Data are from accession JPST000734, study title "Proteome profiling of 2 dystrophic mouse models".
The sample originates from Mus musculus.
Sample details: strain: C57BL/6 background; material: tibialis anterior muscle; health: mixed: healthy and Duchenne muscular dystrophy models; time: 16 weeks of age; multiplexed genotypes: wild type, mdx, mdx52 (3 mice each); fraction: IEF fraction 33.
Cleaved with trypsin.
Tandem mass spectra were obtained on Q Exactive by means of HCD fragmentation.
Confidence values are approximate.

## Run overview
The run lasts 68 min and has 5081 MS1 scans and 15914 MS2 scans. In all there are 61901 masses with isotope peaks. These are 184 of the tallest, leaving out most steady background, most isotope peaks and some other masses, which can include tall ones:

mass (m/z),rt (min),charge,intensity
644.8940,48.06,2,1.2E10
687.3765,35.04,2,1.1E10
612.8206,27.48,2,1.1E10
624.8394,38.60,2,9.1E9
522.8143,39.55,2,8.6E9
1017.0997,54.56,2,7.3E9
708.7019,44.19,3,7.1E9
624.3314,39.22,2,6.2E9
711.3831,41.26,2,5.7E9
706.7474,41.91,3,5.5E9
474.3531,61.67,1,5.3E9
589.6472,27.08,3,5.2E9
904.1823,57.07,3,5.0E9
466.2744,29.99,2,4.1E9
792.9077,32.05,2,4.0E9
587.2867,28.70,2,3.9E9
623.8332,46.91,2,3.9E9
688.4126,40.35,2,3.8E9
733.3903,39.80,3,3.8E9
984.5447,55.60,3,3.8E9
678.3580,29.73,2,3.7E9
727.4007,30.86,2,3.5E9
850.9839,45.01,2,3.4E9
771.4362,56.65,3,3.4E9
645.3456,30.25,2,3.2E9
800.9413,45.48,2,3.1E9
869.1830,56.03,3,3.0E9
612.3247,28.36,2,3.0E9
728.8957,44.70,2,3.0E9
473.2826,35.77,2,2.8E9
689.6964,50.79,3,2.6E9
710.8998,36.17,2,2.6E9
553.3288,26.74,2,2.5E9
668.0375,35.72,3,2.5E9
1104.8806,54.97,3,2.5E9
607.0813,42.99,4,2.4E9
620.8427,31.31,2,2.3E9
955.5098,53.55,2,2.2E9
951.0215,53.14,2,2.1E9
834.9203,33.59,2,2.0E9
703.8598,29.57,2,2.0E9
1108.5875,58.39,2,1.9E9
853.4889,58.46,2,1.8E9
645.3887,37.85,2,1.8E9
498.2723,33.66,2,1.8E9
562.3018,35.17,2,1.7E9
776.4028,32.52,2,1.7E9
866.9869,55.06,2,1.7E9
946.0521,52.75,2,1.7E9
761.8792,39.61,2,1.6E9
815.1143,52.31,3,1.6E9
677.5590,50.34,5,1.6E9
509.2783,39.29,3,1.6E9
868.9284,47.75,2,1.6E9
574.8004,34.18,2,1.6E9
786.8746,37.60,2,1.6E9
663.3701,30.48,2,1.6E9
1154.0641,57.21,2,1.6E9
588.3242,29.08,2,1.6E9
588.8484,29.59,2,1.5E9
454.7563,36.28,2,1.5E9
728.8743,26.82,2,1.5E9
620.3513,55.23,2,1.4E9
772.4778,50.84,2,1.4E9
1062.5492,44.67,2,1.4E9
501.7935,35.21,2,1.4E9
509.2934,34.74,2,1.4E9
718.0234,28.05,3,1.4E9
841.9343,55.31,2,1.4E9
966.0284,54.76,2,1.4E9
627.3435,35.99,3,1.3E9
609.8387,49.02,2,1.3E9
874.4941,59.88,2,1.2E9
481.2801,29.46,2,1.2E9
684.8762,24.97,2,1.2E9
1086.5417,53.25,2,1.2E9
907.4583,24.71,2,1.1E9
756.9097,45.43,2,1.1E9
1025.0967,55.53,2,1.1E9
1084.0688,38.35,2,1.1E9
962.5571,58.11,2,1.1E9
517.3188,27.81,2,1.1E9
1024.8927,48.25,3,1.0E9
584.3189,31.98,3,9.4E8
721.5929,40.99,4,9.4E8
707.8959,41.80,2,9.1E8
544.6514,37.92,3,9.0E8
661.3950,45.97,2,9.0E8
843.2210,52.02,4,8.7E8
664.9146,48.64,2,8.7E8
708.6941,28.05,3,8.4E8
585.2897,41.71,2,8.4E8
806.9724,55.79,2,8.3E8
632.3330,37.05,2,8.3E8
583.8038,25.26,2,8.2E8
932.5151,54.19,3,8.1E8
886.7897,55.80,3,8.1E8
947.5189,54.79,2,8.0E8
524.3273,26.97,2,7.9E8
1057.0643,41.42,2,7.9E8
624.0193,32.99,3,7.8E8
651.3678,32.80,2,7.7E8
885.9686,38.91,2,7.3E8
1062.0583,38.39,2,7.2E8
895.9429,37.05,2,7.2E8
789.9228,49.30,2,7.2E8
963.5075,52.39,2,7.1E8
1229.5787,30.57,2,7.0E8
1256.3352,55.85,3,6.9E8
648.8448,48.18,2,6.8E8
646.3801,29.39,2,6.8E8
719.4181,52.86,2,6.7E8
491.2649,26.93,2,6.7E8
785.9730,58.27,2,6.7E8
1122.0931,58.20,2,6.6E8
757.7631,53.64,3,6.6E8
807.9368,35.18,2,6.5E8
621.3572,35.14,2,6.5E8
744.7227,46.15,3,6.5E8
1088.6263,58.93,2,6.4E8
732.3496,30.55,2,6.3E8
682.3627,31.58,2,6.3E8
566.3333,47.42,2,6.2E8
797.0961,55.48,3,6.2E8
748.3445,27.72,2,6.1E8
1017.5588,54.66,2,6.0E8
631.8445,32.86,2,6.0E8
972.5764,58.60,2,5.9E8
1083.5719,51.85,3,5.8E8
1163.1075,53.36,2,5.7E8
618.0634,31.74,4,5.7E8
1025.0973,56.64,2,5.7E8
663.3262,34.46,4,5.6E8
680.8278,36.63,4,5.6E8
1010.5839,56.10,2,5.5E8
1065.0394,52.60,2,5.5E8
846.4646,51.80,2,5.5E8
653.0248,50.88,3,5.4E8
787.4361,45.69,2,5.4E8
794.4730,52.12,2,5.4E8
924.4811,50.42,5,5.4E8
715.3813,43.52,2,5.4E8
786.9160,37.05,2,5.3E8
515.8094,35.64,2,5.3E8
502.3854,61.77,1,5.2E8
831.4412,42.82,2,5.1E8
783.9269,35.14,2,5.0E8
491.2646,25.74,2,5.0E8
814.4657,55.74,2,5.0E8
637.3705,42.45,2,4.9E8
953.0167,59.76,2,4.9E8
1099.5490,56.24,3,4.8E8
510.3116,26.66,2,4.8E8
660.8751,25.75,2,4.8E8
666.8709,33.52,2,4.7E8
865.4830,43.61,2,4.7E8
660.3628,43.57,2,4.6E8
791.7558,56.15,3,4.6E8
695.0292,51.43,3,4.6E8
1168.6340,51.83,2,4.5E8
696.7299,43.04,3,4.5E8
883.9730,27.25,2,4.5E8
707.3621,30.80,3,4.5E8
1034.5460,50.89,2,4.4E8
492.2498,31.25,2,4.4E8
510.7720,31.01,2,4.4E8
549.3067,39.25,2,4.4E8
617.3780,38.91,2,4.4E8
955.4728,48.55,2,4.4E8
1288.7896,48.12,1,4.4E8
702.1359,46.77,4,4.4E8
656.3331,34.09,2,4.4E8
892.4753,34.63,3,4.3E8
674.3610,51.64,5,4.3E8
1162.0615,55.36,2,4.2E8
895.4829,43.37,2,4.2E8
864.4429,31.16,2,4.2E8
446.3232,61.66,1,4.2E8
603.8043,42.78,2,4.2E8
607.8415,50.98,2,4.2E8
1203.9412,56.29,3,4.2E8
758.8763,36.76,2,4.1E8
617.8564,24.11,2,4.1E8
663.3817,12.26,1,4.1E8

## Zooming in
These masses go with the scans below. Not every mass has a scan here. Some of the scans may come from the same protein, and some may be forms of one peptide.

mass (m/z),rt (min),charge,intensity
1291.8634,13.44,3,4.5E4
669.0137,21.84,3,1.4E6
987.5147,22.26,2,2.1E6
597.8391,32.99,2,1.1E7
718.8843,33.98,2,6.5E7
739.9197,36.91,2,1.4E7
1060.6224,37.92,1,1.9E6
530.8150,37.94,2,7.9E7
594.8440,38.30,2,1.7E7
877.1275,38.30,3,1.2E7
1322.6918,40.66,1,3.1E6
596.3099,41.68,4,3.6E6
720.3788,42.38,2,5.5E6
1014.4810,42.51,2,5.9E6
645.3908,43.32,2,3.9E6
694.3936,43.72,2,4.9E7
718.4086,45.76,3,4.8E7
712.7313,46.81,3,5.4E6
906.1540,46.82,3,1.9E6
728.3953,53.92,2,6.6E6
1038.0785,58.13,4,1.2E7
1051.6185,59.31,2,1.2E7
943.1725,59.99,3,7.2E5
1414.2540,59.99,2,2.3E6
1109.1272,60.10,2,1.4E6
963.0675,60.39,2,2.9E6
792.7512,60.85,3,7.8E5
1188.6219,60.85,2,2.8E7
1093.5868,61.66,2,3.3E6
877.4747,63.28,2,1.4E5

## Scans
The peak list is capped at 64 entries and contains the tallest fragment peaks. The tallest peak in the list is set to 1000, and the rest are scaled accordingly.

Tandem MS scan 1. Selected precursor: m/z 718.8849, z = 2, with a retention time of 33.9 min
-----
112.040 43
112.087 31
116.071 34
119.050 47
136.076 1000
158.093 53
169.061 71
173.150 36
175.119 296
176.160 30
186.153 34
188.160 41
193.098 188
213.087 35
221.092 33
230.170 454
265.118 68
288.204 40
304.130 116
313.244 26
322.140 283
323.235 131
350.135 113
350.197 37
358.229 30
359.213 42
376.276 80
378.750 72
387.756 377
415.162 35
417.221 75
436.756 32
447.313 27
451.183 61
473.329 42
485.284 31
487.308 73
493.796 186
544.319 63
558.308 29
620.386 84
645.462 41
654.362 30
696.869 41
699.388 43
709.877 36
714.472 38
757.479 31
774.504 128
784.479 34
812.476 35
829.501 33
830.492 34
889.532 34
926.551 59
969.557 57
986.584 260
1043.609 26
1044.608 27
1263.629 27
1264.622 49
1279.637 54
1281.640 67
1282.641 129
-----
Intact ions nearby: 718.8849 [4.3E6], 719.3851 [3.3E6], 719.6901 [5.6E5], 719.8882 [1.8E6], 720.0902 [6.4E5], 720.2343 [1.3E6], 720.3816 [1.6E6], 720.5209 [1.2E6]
Proposed peptides: {"[+42.0106]-SGYTPDEK[+229.1629]LR": "99%"}
Peak annotations: Imm-R-NH3 (112.087), Imm-Y (136.076), y1-NH3 (158.093), b2-H2O (169.061), y1 (175.119), int GY-CO (193.098), int PD (213.087), int GY (221.092), whole tag (230.170), int YT (265.118), y2 (288.204), a3 (322.140), b3 (350.135), y5-NH3++ (436.756), b4 (451.183), y6-NH3++ (485.284), int EK[+229.1629] (487.308), y6++ (493.796), y7++ (544.319), y3 (645.462), y9++ (654.362), int PDEK[+229.1629] (699.388), p-H2O++ (709.877), y4-NH3 (757.479), y4 (774.504), int PDEK[+229.1629]L (812.476), y5 (889.532), y6-NH3 (969.557), y6 (986.584)

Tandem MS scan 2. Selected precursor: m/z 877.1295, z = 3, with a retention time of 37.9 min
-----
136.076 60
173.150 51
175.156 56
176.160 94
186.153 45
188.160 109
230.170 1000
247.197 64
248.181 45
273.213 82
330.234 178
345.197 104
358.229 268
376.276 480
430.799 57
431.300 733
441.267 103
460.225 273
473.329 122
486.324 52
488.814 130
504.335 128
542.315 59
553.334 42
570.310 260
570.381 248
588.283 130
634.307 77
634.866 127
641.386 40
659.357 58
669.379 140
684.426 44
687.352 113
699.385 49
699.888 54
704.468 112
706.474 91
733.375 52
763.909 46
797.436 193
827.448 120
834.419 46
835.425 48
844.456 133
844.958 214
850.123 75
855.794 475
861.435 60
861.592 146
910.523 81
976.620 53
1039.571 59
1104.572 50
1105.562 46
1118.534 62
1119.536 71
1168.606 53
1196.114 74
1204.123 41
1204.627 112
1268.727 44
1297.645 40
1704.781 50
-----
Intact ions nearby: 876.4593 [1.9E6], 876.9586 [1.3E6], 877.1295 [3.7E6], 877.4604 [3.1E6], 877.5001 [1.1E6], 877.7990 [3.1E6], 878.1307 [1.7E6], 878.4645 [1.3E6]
Proposed peptides: {"[+229.1629]-QM[+15.9949]EVQLEEEYEDK[+229.1629]QK[+229.1629]": "99%"}
Peak annotations: Imm-Y (136.076), whole tag (230.170), a1 (330.234), b1 (358.229), y1 (376.276), y3++ (431.300), b2-CH4SO (441.267), y2-H2O (486.324), y4++ (488.814), y2 (504.335), y5++ (553.334), b3-CH4SO (570.310), b3 (634.307), y6++ (634.866), b4-CH4SO (669.379), y7++ (699.385), y7++ isotope (699.888), b4 (733.375), y8++ (763.909), b5-CH4SO (797.436), p-CH4SO+++ (855.794), b5 (861.435), y3 (861.592), b6-CH4SO (910.523), y4 (976.620), b8-CH4SO (1168.606), y6 (1268.727), b9-CH4SO (1297.645), b12-CH4SO (1704.781)

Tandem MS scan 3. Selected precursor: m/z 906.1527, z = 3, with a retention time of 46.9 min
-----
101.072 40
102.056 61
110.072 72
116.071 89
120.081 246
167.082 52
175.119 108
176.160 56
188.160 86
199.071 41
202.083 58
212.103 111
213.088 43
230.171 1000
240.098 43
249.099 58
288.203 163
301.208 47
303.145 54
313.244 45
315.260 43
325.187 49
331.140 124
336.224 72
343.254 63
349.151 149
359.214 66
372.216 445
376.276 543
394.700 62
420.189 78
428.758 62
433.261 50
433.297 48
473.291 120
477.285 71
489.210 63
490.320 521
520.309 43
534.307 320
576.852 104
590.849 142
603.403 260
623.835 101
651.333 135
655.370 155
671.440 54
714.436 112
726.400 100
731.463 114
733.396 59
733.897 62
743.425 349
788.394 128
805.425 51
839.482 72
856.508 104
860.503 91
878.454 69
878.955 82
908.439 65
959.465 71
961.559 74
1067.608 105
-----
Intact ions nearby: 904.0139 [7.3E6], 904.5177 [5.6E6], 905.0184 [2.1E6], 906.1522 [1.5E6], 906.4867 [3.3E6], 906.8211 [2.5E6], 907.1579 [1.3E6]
Proposed peptides: {"[+229.1629]-IREDLPNLESSE[+14.0157]ETEQINK[+229.1629]": "45%", "[+229.1629]-IREDLPNLESSEE[+14.0157]TEQINK[+229.1629]": "45%", "something else": "10%"}
Peak annotations, taking the likeliest candidate: Imm-Q (101.072), Imm-E (102.056), int PN (212.103), whole tag (230.171), a1 (315.260), int LPN (325.187), b1 (343.254), b4++ (372.216), y1 (376.276), b5++ (428.758), y2-NH3 (473.291), b6++ (477.285), y2 (490.320), b7++ (534.307), b8++ (590.849), y3 (603.403), b9++ (655.370), y4-NH3 (714.436), b4-NH3 (726.400), y4 (731.463), b11-H2O++ (733.396), b11-H2O++ isotope (733.897), b4 (743.425), b12-NH3++ (805.425), b5-NH3 (839.482), b5 (856.508), y5 (860.503), b13++ (878.454), b13++ isotope (878.955), y6 (961.559), b7 (1067.608)

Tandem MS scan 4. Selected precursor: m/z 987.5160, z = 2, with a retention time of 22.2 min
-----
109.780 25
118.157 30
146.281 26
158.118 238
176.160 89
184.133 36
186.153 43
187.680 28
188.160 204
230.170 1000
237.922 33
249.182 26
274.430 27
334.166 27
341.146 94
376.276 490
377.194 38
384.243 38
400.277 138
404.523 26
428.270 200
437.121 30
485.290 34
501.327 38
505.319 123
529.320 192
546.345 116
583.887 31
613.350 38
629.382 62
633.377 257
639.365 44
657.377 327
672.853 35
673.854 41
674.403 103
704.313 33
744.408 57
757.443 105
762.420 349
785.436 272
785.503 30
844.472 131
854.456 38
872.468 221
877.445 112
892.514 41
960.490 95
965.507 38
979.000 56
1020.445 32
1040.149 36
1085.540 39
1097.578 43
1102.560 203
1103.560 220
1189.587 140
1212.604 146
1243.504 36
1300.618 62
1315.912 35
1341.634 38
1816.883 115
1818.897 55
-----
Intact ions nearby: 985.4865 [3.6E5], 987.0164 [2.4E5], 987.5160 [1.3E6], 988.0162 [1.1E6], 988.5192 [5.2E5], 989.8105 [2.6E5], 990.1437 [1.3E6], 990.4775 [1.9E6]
Proposed peptides: {"[+229.1629]-PTTQQSPQDEQEK[+229.1629]": "99%"}
Peak annotations: whole tag (230.170), int PQD (341.146), y1 (376.276), a2 (400.277), b2 (428.270), a3 (501.327), y2 (505.319), b3 (529.320), a4 (629.382), y3 (633.377), b4-H2O (639.365), b4 (657.377), y4-H2O (744.408), a5 (757.443), y4 (762.420), b5 (785.436), a6 (844.472), b6-H2O (854.456), b6 (872.468), y5 (877.445), p-NH3++ (979.000), y7-NH3 (1085.540), b8 (1097.578), y7 (1102.560), y7 isotope (1103.560), y8 (1189.587), b9 (1212.604), y9-NH3 (1300.618)

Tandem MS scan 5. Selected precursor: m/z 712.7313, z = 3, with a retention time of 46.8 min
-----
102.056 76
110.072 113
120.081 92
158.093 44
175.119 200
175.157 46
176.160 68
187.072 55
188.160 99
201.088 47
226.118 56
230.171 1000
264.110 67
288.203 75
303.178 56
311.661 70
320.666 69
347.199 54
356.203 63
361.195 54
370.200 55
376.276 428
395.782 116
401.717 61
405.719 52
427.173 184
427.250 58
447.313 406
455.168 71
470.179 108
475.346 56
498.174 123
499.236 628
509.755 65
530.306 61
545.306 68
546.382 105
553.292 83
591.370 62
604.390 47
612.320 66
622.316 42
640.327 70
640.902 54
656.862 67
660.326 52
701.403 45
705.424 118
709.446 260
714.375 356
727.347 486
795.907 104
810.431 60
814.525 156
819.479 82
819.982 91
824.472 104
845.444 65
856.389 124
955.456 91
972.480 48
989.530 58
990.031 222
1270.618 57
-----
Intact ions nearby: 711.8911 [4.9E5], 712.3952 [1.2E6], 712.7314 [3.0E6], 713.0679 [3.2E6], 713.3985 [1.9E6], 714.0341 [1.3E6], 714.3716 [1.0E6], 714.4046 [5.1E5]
Proposed peptides: {"[+229.1629]-N[-17.0265]GDLDEVK[+229.1629]DYVAK[+229.1629]": "70%", "something else": "30%"}
Peak annotations: Imm-E (102.056), whole tag (230.171), y1 (376.276), y2 (447.313), b3 (499.236), y3 (546.382), y6++ (591.370), b4 (612.320), y7++ (640.902), b8++ (656.862), int DEVK[+229.1629] (701.403), y8++ (705.424), y4 (709.446), b9++ (714.375), b5 (727.347), b10++ (795.907), y10++ (819.479), y10++ isotope (819.982), y5 (824.472), b11++ (845.444), b6 (856.389), b7 (955.456)

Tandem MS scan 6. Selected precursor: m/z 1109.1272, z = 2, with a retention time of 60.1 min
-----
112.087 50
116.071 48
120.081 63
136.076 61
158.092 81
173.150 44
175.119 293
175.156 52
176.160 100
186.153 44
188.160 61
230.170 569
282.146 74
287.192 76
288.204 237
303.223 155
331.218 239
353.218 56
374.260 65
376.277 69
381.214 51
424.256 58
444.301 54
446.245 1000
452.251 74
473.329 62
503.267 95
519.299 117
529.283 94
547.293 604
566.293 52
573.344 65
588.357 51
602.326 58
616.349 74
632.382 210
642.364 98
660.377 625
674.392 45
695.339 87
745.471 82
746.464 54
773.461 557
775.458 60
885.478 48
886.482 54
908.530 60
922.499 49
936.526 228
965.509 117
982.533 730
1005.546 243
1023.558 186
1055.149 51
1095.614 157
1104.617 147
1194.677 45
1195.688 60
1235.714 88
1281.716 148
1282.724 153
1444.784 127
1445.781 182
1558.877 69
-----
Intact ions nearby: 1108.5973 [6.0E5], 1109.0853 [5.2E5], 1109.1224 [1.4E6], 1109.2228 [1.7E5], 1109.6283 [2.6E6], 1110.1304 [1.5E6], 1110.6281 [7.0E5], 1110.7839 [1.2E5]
Proposed peptides: {"[+229.1629]-TDTLLYSVLPPSVANELR": "99%"}
Peak annotations: Imm-R-NH3 (112.087), Imm-Y (136.076), y1-NH3 (158.092), y1 (175.119), whole tag (230.170), int PPS (282.146), y2 (288.204), a1 (303.223), b1 (331.218), int PPSV (381.214), b2 (446.245), int PPSVA (452.251), a3 (519.299), b3-H2O (529.283), b3 (547.293), int PPSVAN (566.293), y5 (602.326), a4 (632.382), b4-H2O (642.364), b4 (660.377), a5 (745.471), b5 (773.461), y8 (885.478), y8 isotope (886.482), a6 (908.530), b6 (936.526), y9-NH3 (965.509), y9 (982.533), b7-H2O (1005.546), b7 (1023.558), y10 (1095.614), b8-H2O (1104.617), y11 (1194.677), y11 isotope (1195.688), b9 (1235.714), y12 (1281.716), y12 isotope (1282.724), y13 (1444.784), y13 isotope (1445.781)

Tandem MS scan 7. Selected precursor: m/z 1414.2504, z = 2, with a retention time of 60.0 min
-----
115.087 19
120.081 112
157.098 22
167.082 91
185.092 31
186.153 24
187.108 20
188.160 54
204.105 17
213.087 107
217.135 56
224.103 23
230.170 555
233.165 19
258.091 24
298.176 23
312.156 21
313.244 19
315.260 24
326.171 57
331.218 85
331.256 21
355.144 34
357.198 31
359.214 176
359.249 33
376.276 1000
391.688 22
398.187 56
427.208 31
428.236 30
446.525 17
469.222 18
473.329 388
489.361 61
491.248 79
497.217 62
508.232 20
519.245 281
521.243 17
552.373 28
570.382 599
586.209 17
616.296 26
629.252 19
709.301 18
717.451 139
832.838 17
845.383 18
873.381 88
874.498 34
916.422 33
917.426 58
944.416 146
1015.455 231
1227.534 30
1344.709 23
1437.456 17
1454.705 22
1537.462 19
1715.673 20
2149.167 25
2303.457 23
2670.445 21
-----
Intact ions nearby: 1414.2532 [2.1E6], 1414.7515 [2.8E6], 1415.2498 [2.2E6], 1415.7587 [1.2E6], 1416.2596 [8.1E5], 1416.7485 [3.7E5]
Proposed peptides: {"[+229.1629]-EC[+57.0215]PPC[+57.0215]AAPDLLGGPSVFIFPPK[+229.1629]": "99%"}
Peak annotations: Imm-F (120.081), int PS-CO (157.098), int PS-H2O (167.082), int PS (185.092), int SV (187.108), int PD (213.087), whole tag (230.170), int C[+57.0215]P (258.091), int PDL (326.171), a1 (331.218), int C[+57.0215]PP (355.144), b1 (359.214), y1-NH3 (359.249), y1 (376.276), y2 (473.329), a2 (491.248), int PPC[+57.0215]AA (497.217), b2 (519.245), y3-H2O (552.373), y3 (570.382), b3 (616.296), y4 (717.451), a5 (845.383), b5 (873.381), a6 (916.422), b6 (944.416), b7 (1015.455), b9 (1227.534)

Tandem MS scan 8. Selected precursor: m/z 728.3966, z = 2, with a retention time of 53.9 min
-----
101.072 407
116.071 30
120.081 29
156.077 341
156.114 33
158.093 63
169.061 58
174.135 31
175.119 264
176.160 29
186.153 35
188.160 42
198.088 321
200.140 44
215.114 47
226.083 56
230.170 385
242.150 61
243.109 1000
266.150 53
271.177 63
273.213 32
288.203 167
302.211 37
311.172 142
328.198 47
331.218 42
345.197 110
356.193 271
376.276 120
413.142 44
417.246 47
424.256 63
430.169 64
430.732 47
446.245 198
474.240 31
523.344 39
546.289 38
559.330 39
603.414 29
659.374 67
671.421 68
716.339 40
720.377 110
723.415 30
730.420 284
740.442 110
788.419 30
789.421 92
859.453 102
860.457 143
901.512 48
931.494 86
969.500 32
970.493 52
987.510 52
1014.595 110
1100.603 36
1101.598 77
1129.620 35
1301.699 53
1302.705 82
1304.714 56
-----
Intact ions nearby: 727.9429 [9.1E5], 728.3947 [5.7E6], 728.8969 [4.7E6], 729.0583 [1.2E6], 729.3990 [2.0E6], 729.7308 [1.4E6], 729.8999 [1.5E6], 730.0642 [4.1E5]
Proposed peptides: no confident match

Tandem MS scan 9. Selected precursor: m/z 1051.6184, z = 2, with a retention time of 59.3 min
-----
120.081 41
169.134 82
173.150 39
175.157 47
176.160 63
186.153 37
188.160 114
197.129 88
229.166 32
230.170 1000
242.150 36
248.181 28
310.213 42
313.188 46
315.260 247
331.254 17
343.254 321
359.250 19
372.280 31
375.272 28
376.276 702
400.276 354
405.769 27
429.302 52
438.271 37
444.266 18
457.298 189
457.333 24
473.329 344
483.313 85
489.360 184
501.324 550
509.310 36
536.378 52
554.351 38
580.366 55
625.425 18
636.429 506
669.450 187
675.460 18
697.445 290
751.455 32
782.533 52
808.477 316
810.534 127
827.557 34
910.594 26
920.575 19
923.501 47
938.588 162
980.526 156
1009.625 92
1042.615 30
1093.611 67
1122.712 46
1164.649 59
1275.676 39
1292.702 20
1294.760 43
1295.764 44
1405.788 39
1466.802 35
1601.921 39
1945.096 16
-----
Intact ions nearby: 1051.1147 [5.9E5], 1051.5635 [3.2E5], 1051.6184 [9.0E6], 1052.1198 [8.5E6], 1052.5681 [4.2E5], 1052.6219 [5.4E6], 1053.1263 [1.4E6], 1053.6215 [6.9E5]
Proposed peptides: {"[+229.1629]-LGTPVLQALGDGDFIK[+229.1629]": "99%"}
Peak annotations: Imm-F (120.081), int PV-CO (169.134), int PV (197.129), whole tag (230.170), int LQ (242.150), int PVL (310.213), int LQA (313.188), a1 (315.260), b1 (343.254), y1-NH3 (359.250), a2 (372.280), y1 (376.276), b2 (400.276), int PVLQ (438.271), a3 (473.329), b3-H2O (483.313), y2 (489.360), b3 (501.324), int PVLQA (509.310), b4-H2O (580.366), y3 (636.429), a5 (669.450), b5 (697.445), y4 (751.455), a6 (782.533), y5 (808.477), b6 (810.534), a7 (910.594), b7-H2O (920.575), y6 (923.501), b7 (938.588), y7 (980.526), b8 (1009.625), p-H2O++ (1042.615), y8 (1093.611), b9 (1122.712), y9 (1164.649), y10-NH3 (1275.676), y10 (1292.702), b11 (1294.760), b11 isotope (1295.764), y11 (1405.788), b13 (1466.802), y13 (1601.921)

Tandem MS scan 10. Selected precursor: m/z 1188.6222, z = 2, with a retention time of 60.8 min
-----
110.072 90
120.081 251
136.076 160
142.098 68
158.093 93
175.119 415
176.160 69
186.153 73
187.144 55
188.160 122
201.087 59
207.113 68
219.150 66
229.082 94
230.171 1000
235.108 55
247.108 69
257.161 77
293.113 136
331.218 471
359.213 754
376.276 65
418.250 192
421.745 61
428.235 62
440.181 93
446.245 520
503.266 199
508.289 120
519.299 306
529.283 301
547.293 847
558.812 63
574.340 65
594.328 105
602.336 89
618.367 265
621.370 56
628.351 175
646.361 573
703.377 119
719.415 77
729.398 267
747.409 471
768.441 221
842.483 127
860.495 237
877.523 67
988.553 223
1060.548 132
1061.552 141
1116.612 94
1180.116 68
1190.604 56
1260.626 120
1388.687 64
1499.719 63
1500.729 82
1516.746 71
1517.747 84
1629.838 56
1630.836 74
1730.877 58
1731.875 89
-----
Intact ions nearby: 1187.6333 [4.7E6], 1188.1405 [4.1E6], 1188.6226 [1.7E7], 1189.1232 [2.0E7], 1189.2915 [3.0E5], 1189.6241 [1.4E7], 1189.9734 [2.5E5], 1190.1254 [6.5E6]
Proposed peptides: {"[+229.1629]-ESTVTLQQAEYEFLSFVR": "99%"}
Peak annotations: Imm-F (120.081), Imm-Y (136.076), y1-NH3 (158.093), y1 (175.119), int AE (201.087), int SF-CO (207.113), whole tag (230.171), int SF (235.108), y2-NH3 (257.161), int EY (293.113), a1 (331.218), b1 (359.213), a2 (418.250), b2-H2O (428.235), int YEF (440.181), b2 (446.245), y4 (508.289), a3 (519.299), b3-H2O (529.283), b3 (547.293), a4 (618.367), y5 (621.370), b4-H2O (628.351), b4 (646.361), a5 (719.415), b5-H2O (729.398), b5 (747.409), y6 (768.441), b6-H2O (842.483), b6 (860.495), b7 (988.553), y8 (1060.548), y8 isotope (1061.552), b8 (1116.612), p-NH3++ (1180.116), y10 (1260.626), y11 (1388.687), y12-NH3 (1499.719), y12-NH3 isotope (1500.729), y12 (1516.746), y12 isotope (1517.747), y13 (1629.838), y13 isotope (1630.836), y14 (1730.877), y14 isotope (1731.875)

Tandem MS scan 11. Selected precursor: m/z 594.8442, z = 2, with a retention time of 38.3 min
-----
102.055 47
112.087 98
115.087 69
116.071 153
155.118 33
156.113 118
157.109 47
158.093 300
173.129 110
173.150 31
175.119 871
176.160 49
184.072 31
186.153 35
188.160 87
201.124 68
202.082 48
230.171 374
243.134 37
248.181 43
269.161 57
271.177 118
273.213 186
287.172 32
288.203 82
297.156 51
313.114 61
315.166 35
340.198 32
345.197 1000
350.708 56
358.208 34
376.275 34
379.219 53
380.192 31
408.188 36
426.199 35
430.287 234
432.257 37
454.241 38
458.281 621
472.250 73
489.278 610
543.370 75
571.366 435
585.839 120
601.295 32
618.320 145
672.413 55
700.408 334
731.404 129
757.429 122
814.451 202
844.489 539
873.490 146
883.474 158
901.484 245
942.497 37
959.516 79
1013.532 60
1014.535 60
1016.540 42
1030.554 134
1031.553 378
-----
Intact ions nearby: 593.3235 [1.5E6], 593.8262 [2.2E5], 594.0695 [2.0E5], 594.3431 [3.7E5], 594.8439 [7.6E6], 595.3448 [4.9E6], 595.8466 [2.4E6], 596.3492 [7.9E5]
Proposed peptides: {"[+229.1629]-DIIEGGSLR": "99%"}
Peak annotations: Imm-E (102.055), Imm-R-NH3 (112.087), y1-H2O (157.109), y1-NH3 (158.093), int SL-CO (173.129), y1 (175.119), int GGS-H2O (184.072), int SL (201.124), int GGS (202.082), whole tag (230.171), int IE (243.134), y2-NH3 (271.177), y2 (288.203), int GGSL (315.166), b1 (345.197), y3-NH3 (358.208), a2 (430.287), y4 (432.257), b2 (458.281), y5-NH3 (472.250), y5 (489.278), a3 (543.370), b3 (571.366), p-H2O++ (585.839), y6-NH3 (601.295), y6 (618.320), a4 (672.413), b4 (700.408), y7 (731.404), b5 (757.429), b6 (814.451), y8 (844.489), a7 (873.490), b7-H2O (883.474), b7 (901.484)

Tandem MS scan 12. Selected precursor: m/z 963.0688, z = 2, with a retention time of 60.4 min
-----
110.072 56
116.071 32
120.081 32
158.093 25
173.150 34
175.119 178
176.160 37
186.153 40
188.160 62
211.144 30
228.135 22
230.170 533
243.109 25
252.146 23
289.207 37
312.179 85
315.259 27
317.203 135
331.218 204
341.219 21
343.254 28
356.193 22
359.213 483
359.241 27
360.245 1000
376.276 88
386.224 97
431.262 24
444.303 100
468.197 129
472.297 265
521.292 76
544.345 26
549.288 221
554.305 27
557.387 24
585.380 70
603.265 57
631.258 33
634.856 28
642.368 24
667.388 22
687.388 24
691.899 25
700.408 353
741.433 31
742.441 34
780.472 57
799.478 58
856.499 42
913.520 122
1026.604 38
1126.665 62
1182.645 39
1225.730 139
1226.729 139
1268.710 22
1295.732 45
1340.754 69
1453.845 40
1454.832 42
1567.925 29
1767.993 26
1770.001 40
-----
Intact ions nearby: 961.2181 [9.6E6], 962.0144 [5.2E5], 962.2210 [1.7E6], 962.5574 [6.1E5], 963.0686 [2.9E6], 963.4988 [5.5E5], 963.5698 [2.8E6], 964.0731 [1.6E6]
Proposed peptides: {"[+229.1629]-EIIDVGGIQNLIE[+14.0157]LR": "90%"}
Peak annotations: y1-NH3 (158.093), y1 (175.119), int GGI (228.135), whole tag (230.170), a1 (331.218), int NLI (341.219), int IQN (356.193), b1 (359.213), y3 (431.262), a2 (444.303), b2 (472.297), y4 (544.345), a3 (557.387), b3 (585.380), b4 (700.408), b5 (799.478), b6 (856.499), b7 (913.520), b8 (1026.604), y10 (1126.665), y11 (1225.730), y11 isotope (1226.729), b10 (1268.710), y12 (1340.754), y13 (1453.845)

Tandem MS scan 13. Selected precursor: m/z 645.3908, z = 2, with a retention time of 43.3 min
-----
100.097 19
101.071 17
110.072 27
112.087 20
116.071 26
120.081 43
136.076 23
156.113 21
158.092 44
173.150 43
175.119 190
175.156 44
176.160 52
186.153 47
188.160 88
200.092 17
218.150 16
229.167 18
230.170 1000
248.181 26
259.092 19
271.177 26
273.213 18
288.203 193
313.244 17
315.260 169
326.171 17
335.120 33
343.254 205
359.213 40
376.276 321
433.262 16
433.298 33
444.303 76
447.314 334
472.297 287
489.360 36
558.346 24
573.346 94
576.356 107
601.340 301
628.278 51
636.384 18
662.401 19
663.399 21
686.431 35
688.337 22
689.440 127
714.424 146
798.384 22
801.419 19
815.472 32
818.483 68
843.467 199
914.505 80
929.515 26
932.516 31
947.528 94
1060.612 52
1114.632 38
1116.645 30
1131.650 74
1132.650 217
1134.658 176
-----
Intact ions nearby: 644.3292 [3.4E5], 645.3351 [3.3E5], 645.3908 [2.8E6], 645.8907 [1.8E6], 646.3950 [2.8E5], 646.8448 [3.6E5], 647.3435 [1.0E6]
Proposed peptides: {"[+229.1629]-LEELEAK[+229.1629]": "75%", "[+229.1629]-LEEIEAK[+229.1629]": "10%", "[+229.1629]-IEELEAK[+229.1629]": "10%"}
Peak annotations, taking the likeliest candidate: whole tag (230.170), int EE (259.092), a1 (315.260), b1 (343.254), y1 (376.276), a2 (444.303), y2 (447.314), b2 (472.297), y3-H2O (558.346), a3 (573.346), y3 (576.356), b3 (601.340), p-H2O++ (636.384), a4 (686.431), y4 (689.440), b4 (714.424), a5 (815.472), y5 (818.483), b5 (843.467), b6 (914.505), y6-H2O (929.515), y6 (947.528)

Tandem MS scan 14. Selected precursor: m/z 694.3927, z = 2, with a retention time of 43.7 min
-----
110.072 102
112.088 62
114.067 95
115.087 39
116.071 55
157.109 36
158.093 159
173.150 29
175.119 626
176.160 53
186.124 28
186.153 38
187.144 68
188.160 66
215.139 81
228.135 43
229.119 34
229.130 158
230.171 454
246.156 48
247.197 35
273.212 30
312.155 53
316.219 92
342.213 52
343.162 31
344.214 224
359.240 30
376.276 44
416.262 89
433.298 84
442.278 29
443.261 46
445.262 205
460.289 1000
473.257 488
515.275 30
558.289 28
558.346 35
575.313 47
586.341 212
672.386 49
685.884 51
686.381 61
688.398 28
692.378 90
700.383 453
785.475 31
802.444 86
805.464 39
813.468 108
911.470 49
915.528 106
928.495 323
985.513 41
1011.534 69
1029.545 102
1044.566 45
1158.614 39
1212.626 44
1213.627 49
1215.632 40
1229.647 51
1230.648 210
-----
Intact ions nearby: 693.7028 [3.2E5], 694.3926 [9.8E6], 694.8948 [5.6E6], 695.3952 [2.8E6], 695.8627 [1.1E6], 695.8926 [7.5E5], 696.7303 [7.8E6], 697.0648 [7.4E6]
Proposed peptides: {"[+229.1629]-NEINIDTLAR": "99%"}
Peak annotations: Imm-R-NH3 (112.088), y1-H2O (157.109), y1-NH3 (158.093), y1 (175.119), int TL-CO (187.144), int TL (215.139), int IN (228.135), int ID (229.119), y2-NH3 (229.130), whole tag (230.171), y2 (246.156), a1 (316.219), y3-NH3 (342.213), int NID (343.162), b1 (344.214), y3 (359.240), y4-H2O (442.278), y4-NH3 (443.261), a2 (445.262), y4 (460.289), b2 (473.257), y5-NH3 (558.289), a3 (558.346), y5 (575.313), b3 (586.341), a4 (672.386), p-NH3++ (685.884), p-NH3++ isotope (686.381), y6 (688.398), b4 (700.383), a5 (785.475), y7 (802.444), b5 (813.468), b6-NH3 (911.470), y8 (915.528), b6 (928.495), b7-H2O (1011.534), b7 (1029.545), y9 (1044.566)

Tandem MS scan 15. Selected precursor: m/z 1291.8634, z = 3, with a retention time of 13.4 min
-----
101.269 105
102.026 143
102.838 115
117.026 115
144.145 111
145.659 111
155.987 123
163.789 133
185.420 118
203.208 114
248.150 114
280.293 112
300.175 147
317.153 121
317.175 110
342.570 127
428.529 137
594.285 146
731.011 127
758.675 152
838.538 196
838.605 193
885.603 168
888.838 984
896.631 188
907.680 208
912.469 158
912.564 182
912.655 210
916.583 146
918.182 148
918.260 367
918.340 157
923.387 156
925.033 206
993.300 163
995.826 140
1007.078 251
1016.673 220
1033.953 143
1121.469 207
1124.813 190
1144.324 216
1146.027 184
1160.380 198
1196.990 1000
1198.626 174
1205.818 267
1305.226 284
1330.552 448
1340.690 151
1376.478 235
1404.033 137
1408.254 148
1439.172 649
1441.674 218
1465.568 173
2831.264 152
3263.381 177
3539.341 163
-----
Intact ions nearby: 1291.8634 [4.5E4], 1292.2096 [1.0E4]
Proposed peptides: unassigned

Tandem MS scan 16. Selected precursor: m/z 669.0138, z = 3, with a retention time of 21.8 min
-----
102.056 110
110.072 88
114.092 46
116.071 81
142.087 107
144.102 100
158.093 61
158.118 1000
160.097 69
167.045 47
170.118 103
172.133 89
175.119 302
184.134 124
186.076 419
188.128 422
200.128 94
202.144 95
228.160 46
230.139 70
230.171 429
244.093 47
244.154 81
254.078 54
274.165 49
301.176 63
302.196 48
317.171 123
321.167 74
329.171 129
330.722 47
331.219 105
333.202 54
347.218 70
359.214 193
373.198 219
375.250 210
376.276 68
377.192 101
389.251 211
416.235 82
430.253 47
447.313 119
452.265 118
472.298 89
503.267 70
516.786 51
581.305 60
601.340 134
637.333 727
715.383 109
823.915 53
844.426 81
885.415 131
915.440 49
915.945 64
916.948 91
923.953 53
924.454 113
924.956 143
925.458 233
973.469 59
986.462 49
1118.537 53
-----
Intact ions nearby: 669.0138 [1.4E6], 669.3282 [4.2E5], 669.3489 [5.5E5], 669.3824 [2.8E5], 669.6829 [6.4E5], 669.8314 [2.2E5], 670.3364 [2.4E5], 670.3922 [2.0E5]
Proposed peptides: {"[+229.1629]-ELENEEENEQK[+229.1629]R": "75%", "something else": "25%"}
Peak annotations: Imm-E (102.056), y1-NH3 (158.093), y1 (175.119), whole tag (230.171), y3++ (330.722), a1 (331.219), b1 (359.214), y5++ (452.265), b2 (472.298), y6++ (516.786), y7++ (581.305), b3 (601.340), b4 (715.383), y11++ (823.915), b5 (844.426), b6 (973.469)

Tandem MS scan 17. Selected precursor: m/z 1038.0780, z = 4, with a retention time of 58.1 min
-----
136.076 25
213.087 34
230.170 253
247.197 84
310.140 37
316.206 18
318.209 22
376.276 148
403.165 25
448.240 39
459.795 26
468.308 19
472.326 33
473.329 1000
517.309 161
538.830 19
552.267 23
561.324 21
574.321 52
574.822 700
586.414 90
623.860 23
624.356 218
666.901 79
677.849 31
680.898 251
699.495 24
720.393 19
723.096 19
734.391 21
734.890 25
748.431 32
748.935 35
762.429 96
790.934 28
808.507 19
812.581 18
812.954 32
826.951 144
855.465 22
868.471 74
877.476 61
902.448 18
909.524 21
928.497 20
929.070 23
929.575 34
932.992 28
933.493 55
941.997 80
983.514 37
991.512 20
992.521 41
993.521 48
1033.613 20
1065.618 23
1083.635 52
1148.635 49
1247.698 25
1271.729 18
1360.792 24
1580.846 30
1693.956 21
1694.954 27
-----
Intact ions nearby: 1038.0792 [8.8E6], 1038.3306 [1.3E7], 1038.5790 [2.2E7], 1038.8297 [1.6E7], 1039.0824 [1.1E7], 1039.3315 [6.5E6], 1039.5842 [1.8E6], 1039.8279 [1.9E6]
Proposed peptides: {"[+229.1629]-W[+31.9898]LK[+229.1629]DDVLYETETPPDLEK[+229.1629]GVC[+57.0215]ELLIPK[+229.1629]": "90%"}
Peak annotations: Imm-Y (136.076), int PD (213.087), whole tag (230.170), int PPD (310.140), y1 (376.276), int C[+57.0215]EL (403.165), b1 (448.240), b3++ (459.795), y2 (473.329), b4++ (517.309), int PPDLE (552.267), b2 (561.324), b5++ (574.822), y3 (586.414), b6++ (624.356), b7++ (680.898), y4 (699.495), b8++ (762.429), y5 (812.581), b9++ (826.951), b10-H2O++ (868.471), b10++ (877.476), int PPDLEK[+229.1629] (909.524), y12++ (929.070), y12++ isotope (929.575), b11-H2O++ (932.992), b11-H2O++ isotope (933.493), b11++ (941.997), b12-H2O++ (983.514), b12++ (992.521), b4 (1033.613), y15++ (1083.635), b5 (1148.635), b6 (1247.698), b7 (1360.792)

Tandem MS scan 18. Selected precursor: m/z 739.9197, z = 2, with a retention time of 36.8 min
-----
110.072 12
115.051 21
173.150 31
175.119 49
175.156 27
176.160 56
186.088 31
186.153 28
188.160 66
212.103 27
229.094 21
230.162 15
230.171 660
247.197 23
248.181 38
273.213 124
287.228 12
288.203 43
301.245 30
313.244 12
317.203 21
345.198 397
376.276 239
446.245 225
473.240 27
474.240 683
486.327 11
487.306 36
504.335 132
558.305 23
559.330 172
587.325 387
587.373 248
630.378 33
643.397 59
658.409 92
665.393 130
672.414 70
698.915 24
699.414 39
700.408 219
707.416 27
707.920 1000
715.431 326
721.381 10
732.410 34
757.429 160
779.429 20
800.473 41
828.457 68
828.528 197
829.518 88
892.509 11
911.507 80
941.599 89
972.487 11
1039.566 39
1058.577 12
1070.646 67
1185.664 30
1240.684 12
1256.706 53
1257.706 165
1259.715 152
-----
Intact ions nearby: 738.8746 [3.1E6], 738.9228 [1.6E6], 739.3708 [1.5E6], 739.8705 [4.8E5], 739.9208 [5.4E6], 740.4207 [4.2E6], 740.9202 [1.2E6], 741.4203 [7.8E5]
Proposed peptides: {"[+229.1629]-DEILGAM[+15.9949]QK[+229.1629]": "99%"}
Peak annotations: whole tag (230.171), a1 (317.203), b1 (345.198), y1 (376.276), a2 (446.245), b2 (474.240), y2-H2O (486.327), y2-NH3 (487.306), y2 (504.335), a3 (559.330), b3 (587.325), y3-CH4SO (587.373), y4-CH4SO (658.409), a4 (672.414), b4 (700.408), p-CH4SO++ (707.920), y5-CH4SO (715.431), b5 (757.429), y5 (779.429), y6 (892.509), b7-CH4SO (911.507), y7-CH4SO (941.599), b8-CH4SO (1039.566), y8-CH4SO (1070.646)

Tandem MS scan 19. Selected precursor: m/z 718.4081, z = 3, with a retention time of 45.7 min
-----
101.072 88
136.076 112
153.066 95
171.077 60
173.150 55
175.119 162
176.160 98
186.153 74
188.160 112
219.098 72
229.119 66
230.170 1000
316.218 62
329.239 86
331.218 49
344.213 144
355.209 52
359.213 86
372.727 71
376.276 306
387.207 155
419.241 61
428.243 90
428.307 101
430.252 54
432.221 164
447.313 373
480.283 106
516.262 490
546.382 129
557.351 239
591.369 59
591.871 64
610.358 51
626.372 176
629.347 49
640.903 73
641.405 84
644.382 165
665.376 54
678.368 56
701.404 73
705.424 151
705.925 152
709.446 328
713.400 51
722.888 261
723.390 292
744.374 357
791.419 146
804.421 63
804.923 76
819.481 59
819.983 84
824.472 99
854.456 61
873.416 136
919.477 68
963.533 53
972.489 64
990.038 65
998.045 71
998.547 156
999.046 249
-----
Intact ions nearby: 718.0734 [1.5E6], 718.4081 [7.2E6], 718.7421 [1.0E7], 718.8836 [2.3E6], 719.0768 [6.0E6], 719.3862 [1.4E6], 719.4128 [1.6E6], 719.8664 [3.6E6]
Proposed peptides: {"[+229.1629]-NGDLDEVK[+229.1629]DYVAK[+229.1629]": "99%"}
Peak annotations: Imm-Y (136.076), whole tag (230.170), a1 (316.218), b1 (344.213), y1 (376.276), y2 (447.313), b3 (516.262), y3 (546.382), y6++ (591.369), y6++ isotope (591.871), b4 (629.347), y7++ (640.903), y7++ isotope (641.405), b8++ (665.376), int DEVK[+229.1629] (701.404), y8++ (705.424), y8++ isotope (705.925), y4 (709.446), b9++ (722.888), b9++ isotope (723.390), b5 (744.374), b10++ (804.421), b10++ isotope (804.923), y10++ (819.481), y10++ isotope (819.983), y5 (824.472), b6 (873.416), b7 (972.489)

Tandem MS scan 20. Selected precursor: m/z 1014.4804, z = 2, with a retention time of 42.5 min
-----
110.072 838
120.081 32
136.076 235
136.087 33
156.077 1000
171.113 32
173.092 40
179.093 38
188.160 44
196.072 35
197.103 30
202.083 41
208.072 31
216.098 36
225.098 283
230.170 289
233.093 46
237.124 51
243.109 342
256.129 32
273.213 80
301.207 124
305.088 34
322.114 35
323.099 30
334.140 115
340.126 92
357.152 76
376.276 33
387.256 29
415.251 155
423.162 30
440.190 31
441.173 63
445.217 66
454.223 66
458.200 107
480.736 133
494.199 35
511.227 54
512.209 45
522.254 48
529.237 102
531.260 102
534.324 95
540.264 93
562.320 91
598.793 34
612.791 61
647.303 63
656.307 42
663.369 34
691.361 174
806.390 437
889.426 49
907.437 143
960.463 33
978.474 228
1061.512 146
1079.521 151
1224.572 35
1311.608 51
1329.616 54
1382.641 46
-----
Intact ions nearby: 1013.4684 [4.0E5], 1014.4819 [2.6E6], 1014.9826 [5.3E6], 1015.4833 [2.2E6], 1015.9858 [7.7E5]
Proposed peptides: {"[+229.1629]-ANFEDTATYSAVATNSH": "99%"}
Peak annotations: Imm-H (110.072), Imm-F (120.081), Imm-Y (136.076), y1 (156.077), int AV (171.113), int TA (173.092), int NS (202.083), int TN (216.098), y2-H2O (225.098), whole tag (230.170), y2 (243.109), a1 (273.213), b1 (301.207), y3-NH3 (340.126), y3 (357.152), a2 (387.256), b2 (415.251), y4-H2O (440.190), y4-NH3 (441.173), y4 (458.200), y5-H2O (511.227), y5-NH3 (512.209), y5 (529.237), a3 (534.324), b3 (562.320), a4 (663.369), b4 (691.361), b5 (806.390), b6-H2O (889.426), b6 (907.437), b7-H2O (960.463), b7 (978.474), b8-H2O (1061.512), b8 (1079.521), b9-H2O (1224.572), b10-H2O (1311.608), b10 (1329.616), b11-H2O (1382.641)

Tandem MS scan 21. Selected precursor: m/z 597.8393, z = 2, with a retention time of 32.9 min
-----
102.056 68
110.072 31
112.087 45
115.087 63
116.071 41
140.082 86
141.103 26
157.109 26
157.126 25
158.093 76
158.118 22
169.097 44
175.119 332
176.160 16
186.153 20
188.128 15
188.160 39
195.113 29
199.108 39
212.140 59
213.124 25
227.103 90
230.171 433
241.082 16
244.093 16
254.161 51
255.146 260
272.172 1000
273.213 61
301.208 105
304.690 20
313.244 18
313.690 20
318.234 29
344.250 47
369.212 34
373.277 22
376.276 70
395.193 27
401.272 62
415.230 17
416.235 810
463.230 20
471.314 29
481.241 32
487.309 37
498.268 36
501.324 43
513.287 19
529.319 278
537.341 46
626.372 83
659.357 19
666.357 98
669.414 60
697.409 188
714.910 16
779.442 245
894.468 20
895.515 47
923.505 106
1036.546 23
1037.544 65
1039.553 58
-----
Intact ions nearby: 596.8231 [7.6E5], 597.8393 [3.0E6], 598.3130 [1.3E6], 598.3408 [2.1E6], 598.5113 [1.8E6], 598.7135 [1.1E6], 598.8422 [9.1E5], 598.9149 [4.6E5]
Proposed peptides: {"[+229.1629]-ADLPAPEPR": "99%"}
Peak annotations: Imm-E (102.056), Imm-R-NH3 (112.087), int PA-CO (141.103), y1-H2O (157.109), y1-NH3 (158.093), int PA (169.097), y1 (175.119), int PE-CO (199.108), int PE (227.103), whole tag (230.171), y2-H2O (254.161), y2-NH3 (255.146), y2 (272.172), a1 (273.213), b1 (301.208), int PAPE (395.193), b2 (416.235), y4-NH3 (481.241), y4 (498.268), a3 (501.324), b3 (529.319), b4 (626.372), y6 (666.357), a5 (669.414), b5 (697.409), y7 (779.442), y8 (894.468), a7 (895.515), b7 (923.505)

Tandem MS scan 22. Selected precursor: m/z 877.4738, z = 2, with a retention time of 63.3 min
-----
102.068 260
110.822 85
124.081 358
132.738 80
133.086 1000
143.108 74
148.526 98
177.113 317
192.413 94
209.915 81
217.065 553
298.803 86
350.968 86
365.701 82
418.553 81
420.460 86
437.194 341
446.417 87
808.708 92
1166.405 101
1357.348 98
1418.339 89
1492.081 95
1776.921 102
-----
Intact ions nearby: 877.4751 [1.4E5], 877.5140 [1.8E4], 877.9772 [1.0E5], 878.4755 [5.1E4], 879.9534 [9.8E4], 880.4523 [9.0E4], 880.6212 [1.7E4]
Proposed peptides: no reliable match

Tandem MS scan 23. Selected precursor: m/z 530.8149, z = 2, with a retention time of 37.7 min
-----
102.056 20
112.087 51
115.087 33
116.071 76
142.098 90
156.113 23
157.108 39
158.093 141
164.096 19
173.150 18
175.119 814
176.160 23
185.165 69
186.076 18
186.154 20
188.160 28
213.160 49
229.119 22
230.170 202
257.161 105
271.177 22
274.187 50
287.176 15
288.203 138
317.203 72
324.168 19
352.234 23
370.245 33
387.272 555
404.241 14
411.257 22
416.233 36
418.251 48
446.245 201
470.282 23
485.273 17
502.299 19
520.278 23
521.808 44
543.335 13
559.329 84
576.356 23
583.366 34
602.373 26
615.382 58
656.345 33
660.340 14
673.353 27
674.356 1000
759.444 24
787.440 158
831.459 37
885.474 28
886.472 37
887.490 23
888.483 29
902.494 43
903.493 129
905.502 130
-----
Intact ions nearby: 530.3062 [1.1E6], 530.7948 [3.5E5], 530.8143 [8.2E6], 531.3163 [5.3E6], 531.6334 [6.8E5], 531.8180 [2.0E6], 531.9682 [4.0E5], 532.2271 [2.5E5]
Proposed peptides: {"[+229.1629]-SELDIVR": "99%"}
Peak annotations: Imm-E (102.056), Imm-R-NH3 (112.087), y1-H2O (157.108), y1-NH3 (158.093), y1 (175.119), int IV-CO (185.165), int IV (213.160), int LD (229.119), whole tag (230.170), y2-NH3 (257.161), y2 (274.187), b1 (317.203), y3-NH3 (370.245), y3 (387.272), a2 (418.251), b2 (446.245), y4-NH3 (485.273), y4 (502.299), p-H2O++ (521.808), b3 (559.329), y5 (615.382), b4-H2O (656.345), b4 (674.356), a5 (759.444), b5 (787.440)

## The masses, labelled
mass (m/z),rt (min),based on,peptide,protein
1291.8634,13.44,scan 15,unknown,-
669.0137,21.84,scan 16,[+229.1629]-ELENEEENEQK[+229.1629]R (uncertain),-
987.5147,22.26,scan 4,[+229.1629]-PTTQQSPQDEQEK[+229.1629],Vps35
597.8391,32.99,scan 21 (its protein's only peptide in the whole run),[+229.1629]-ADLPAPEPR,D17h6s53e (rests on one peptide)
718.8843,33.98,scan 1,[+42.0106]-SGYTPDEK[+229.1629]LR,Ndufb6
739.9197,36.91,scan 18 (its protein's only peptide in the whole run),[+229.1629]-DEILGAM[+15.9949]QK[+229.1629],Chchd7 (rests on one peptide)
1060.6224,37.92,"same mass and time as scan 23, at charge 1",[+229.1629]-SELDIVR,Tom1l2
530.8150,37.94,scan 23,[+229.1629]-SELDIVR,Tom1l2
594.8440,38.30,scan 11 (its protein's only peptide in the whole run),[+229.1629]-DIIEGGSLR,Samd4a (rests on one peptide)
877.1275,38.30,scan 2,[+229.1629]-QM[+15.9949]EVQLEEEYEDK[+229.1629]QK[+229.1629],Myo18a
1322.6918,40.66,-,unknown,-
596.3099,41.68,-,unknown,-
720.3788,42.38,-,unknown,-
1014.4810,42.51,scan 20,[+229.1629]-ANFEDTATYSAVATNSH,Myom2
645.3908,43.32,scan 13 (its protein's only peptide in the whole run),[+229.1629]-LEELEAK[+229.1629] (I or L uncertain),Eif5b (or a close relative) (rests on one peptide)
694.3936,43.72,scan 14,[+229.1629]-NEINIDTLAR,Emc1
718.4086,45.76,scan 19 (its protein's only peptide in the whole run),[+229.1629]-NGDLDEVK[+229.1629]DYVAK[+229.1629],Mtpn (rests on one peptide)
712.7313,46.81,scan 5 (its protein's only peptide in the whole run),[+229.1629]-N[-17.0265]GDLDEVK[+229.1629]DYVAK[+229.1629] (uncertain),"Mtpn, if the peptide is right (rests on one peptide)"
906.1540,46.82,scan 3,[+229.1629]-IREDLPNLESSE[+14.0157]ETEQINK[+229.1629] (site uncertain),Vps35
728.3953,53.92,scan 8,unknown,-
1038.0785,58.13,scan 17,[+229.1629]-W[+31.9898]LK[+229.1629]DDVLYETETPPDLEK[+229.1629]GVC[+57.0215]ELLIPK[+229.1629],Myom2
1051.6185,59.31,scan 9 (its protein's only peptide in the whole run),[+229.1629]-LGTPVLQALGDGDFIK[+229.1629],Pck2 (rests on one peptide)
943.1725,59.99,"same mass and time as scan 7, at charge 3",[+229.1629]-EC[+57.0215]PPC[+57.0215]AAPDLLGGPSVFIFPPK[+229.1629],Ig-like domain-containing protein (Q9D8L4)
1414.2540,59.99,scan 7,[+229.1629]-EC[+57.0215]PPC[+57.0215]AAPDLLGGPSVFIFPPK[+229.1629],Ig-like domain-containing protein (Q9D8L4)
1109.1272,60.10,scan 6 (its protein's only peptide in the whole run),[+229.1629]-TDTLLYSVLPPSVANELR,Gucy1b1 (rests on one peptide)
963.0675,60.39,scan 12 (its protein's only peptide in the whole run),[+229.1629]-EIIDVGGIQNLIE[+14.0157]LR,Ankrd2 (rests on one peptide)
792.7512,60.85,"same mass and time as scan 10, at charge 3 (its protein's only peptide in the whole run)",[+229.1629]-ESTVTLQQAEYEFLSFVR,Rexo2 (rests on one peptide)
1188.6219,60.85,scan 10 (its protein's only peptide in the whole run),[+229.1629]-ESTVTLQQAEYEFLSFVR,Rexo2 (rests on one peptide)
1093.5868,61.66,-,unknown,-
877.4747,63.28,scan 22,unknown,-

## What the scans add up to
- Scans 3 and 4: 2 peptides of Vacuolar protein sorting-associated protein 35 (Vps35, Q9EQH3). These scans cover residues 2-14 and 750-768 of its 796 residues.
- Scans 17 and 20: 2 peptides of Myomesin 2 (Myom2, Q14BI5). These scans cover residues 219-235 and 1163-1189 of its 1463 residues.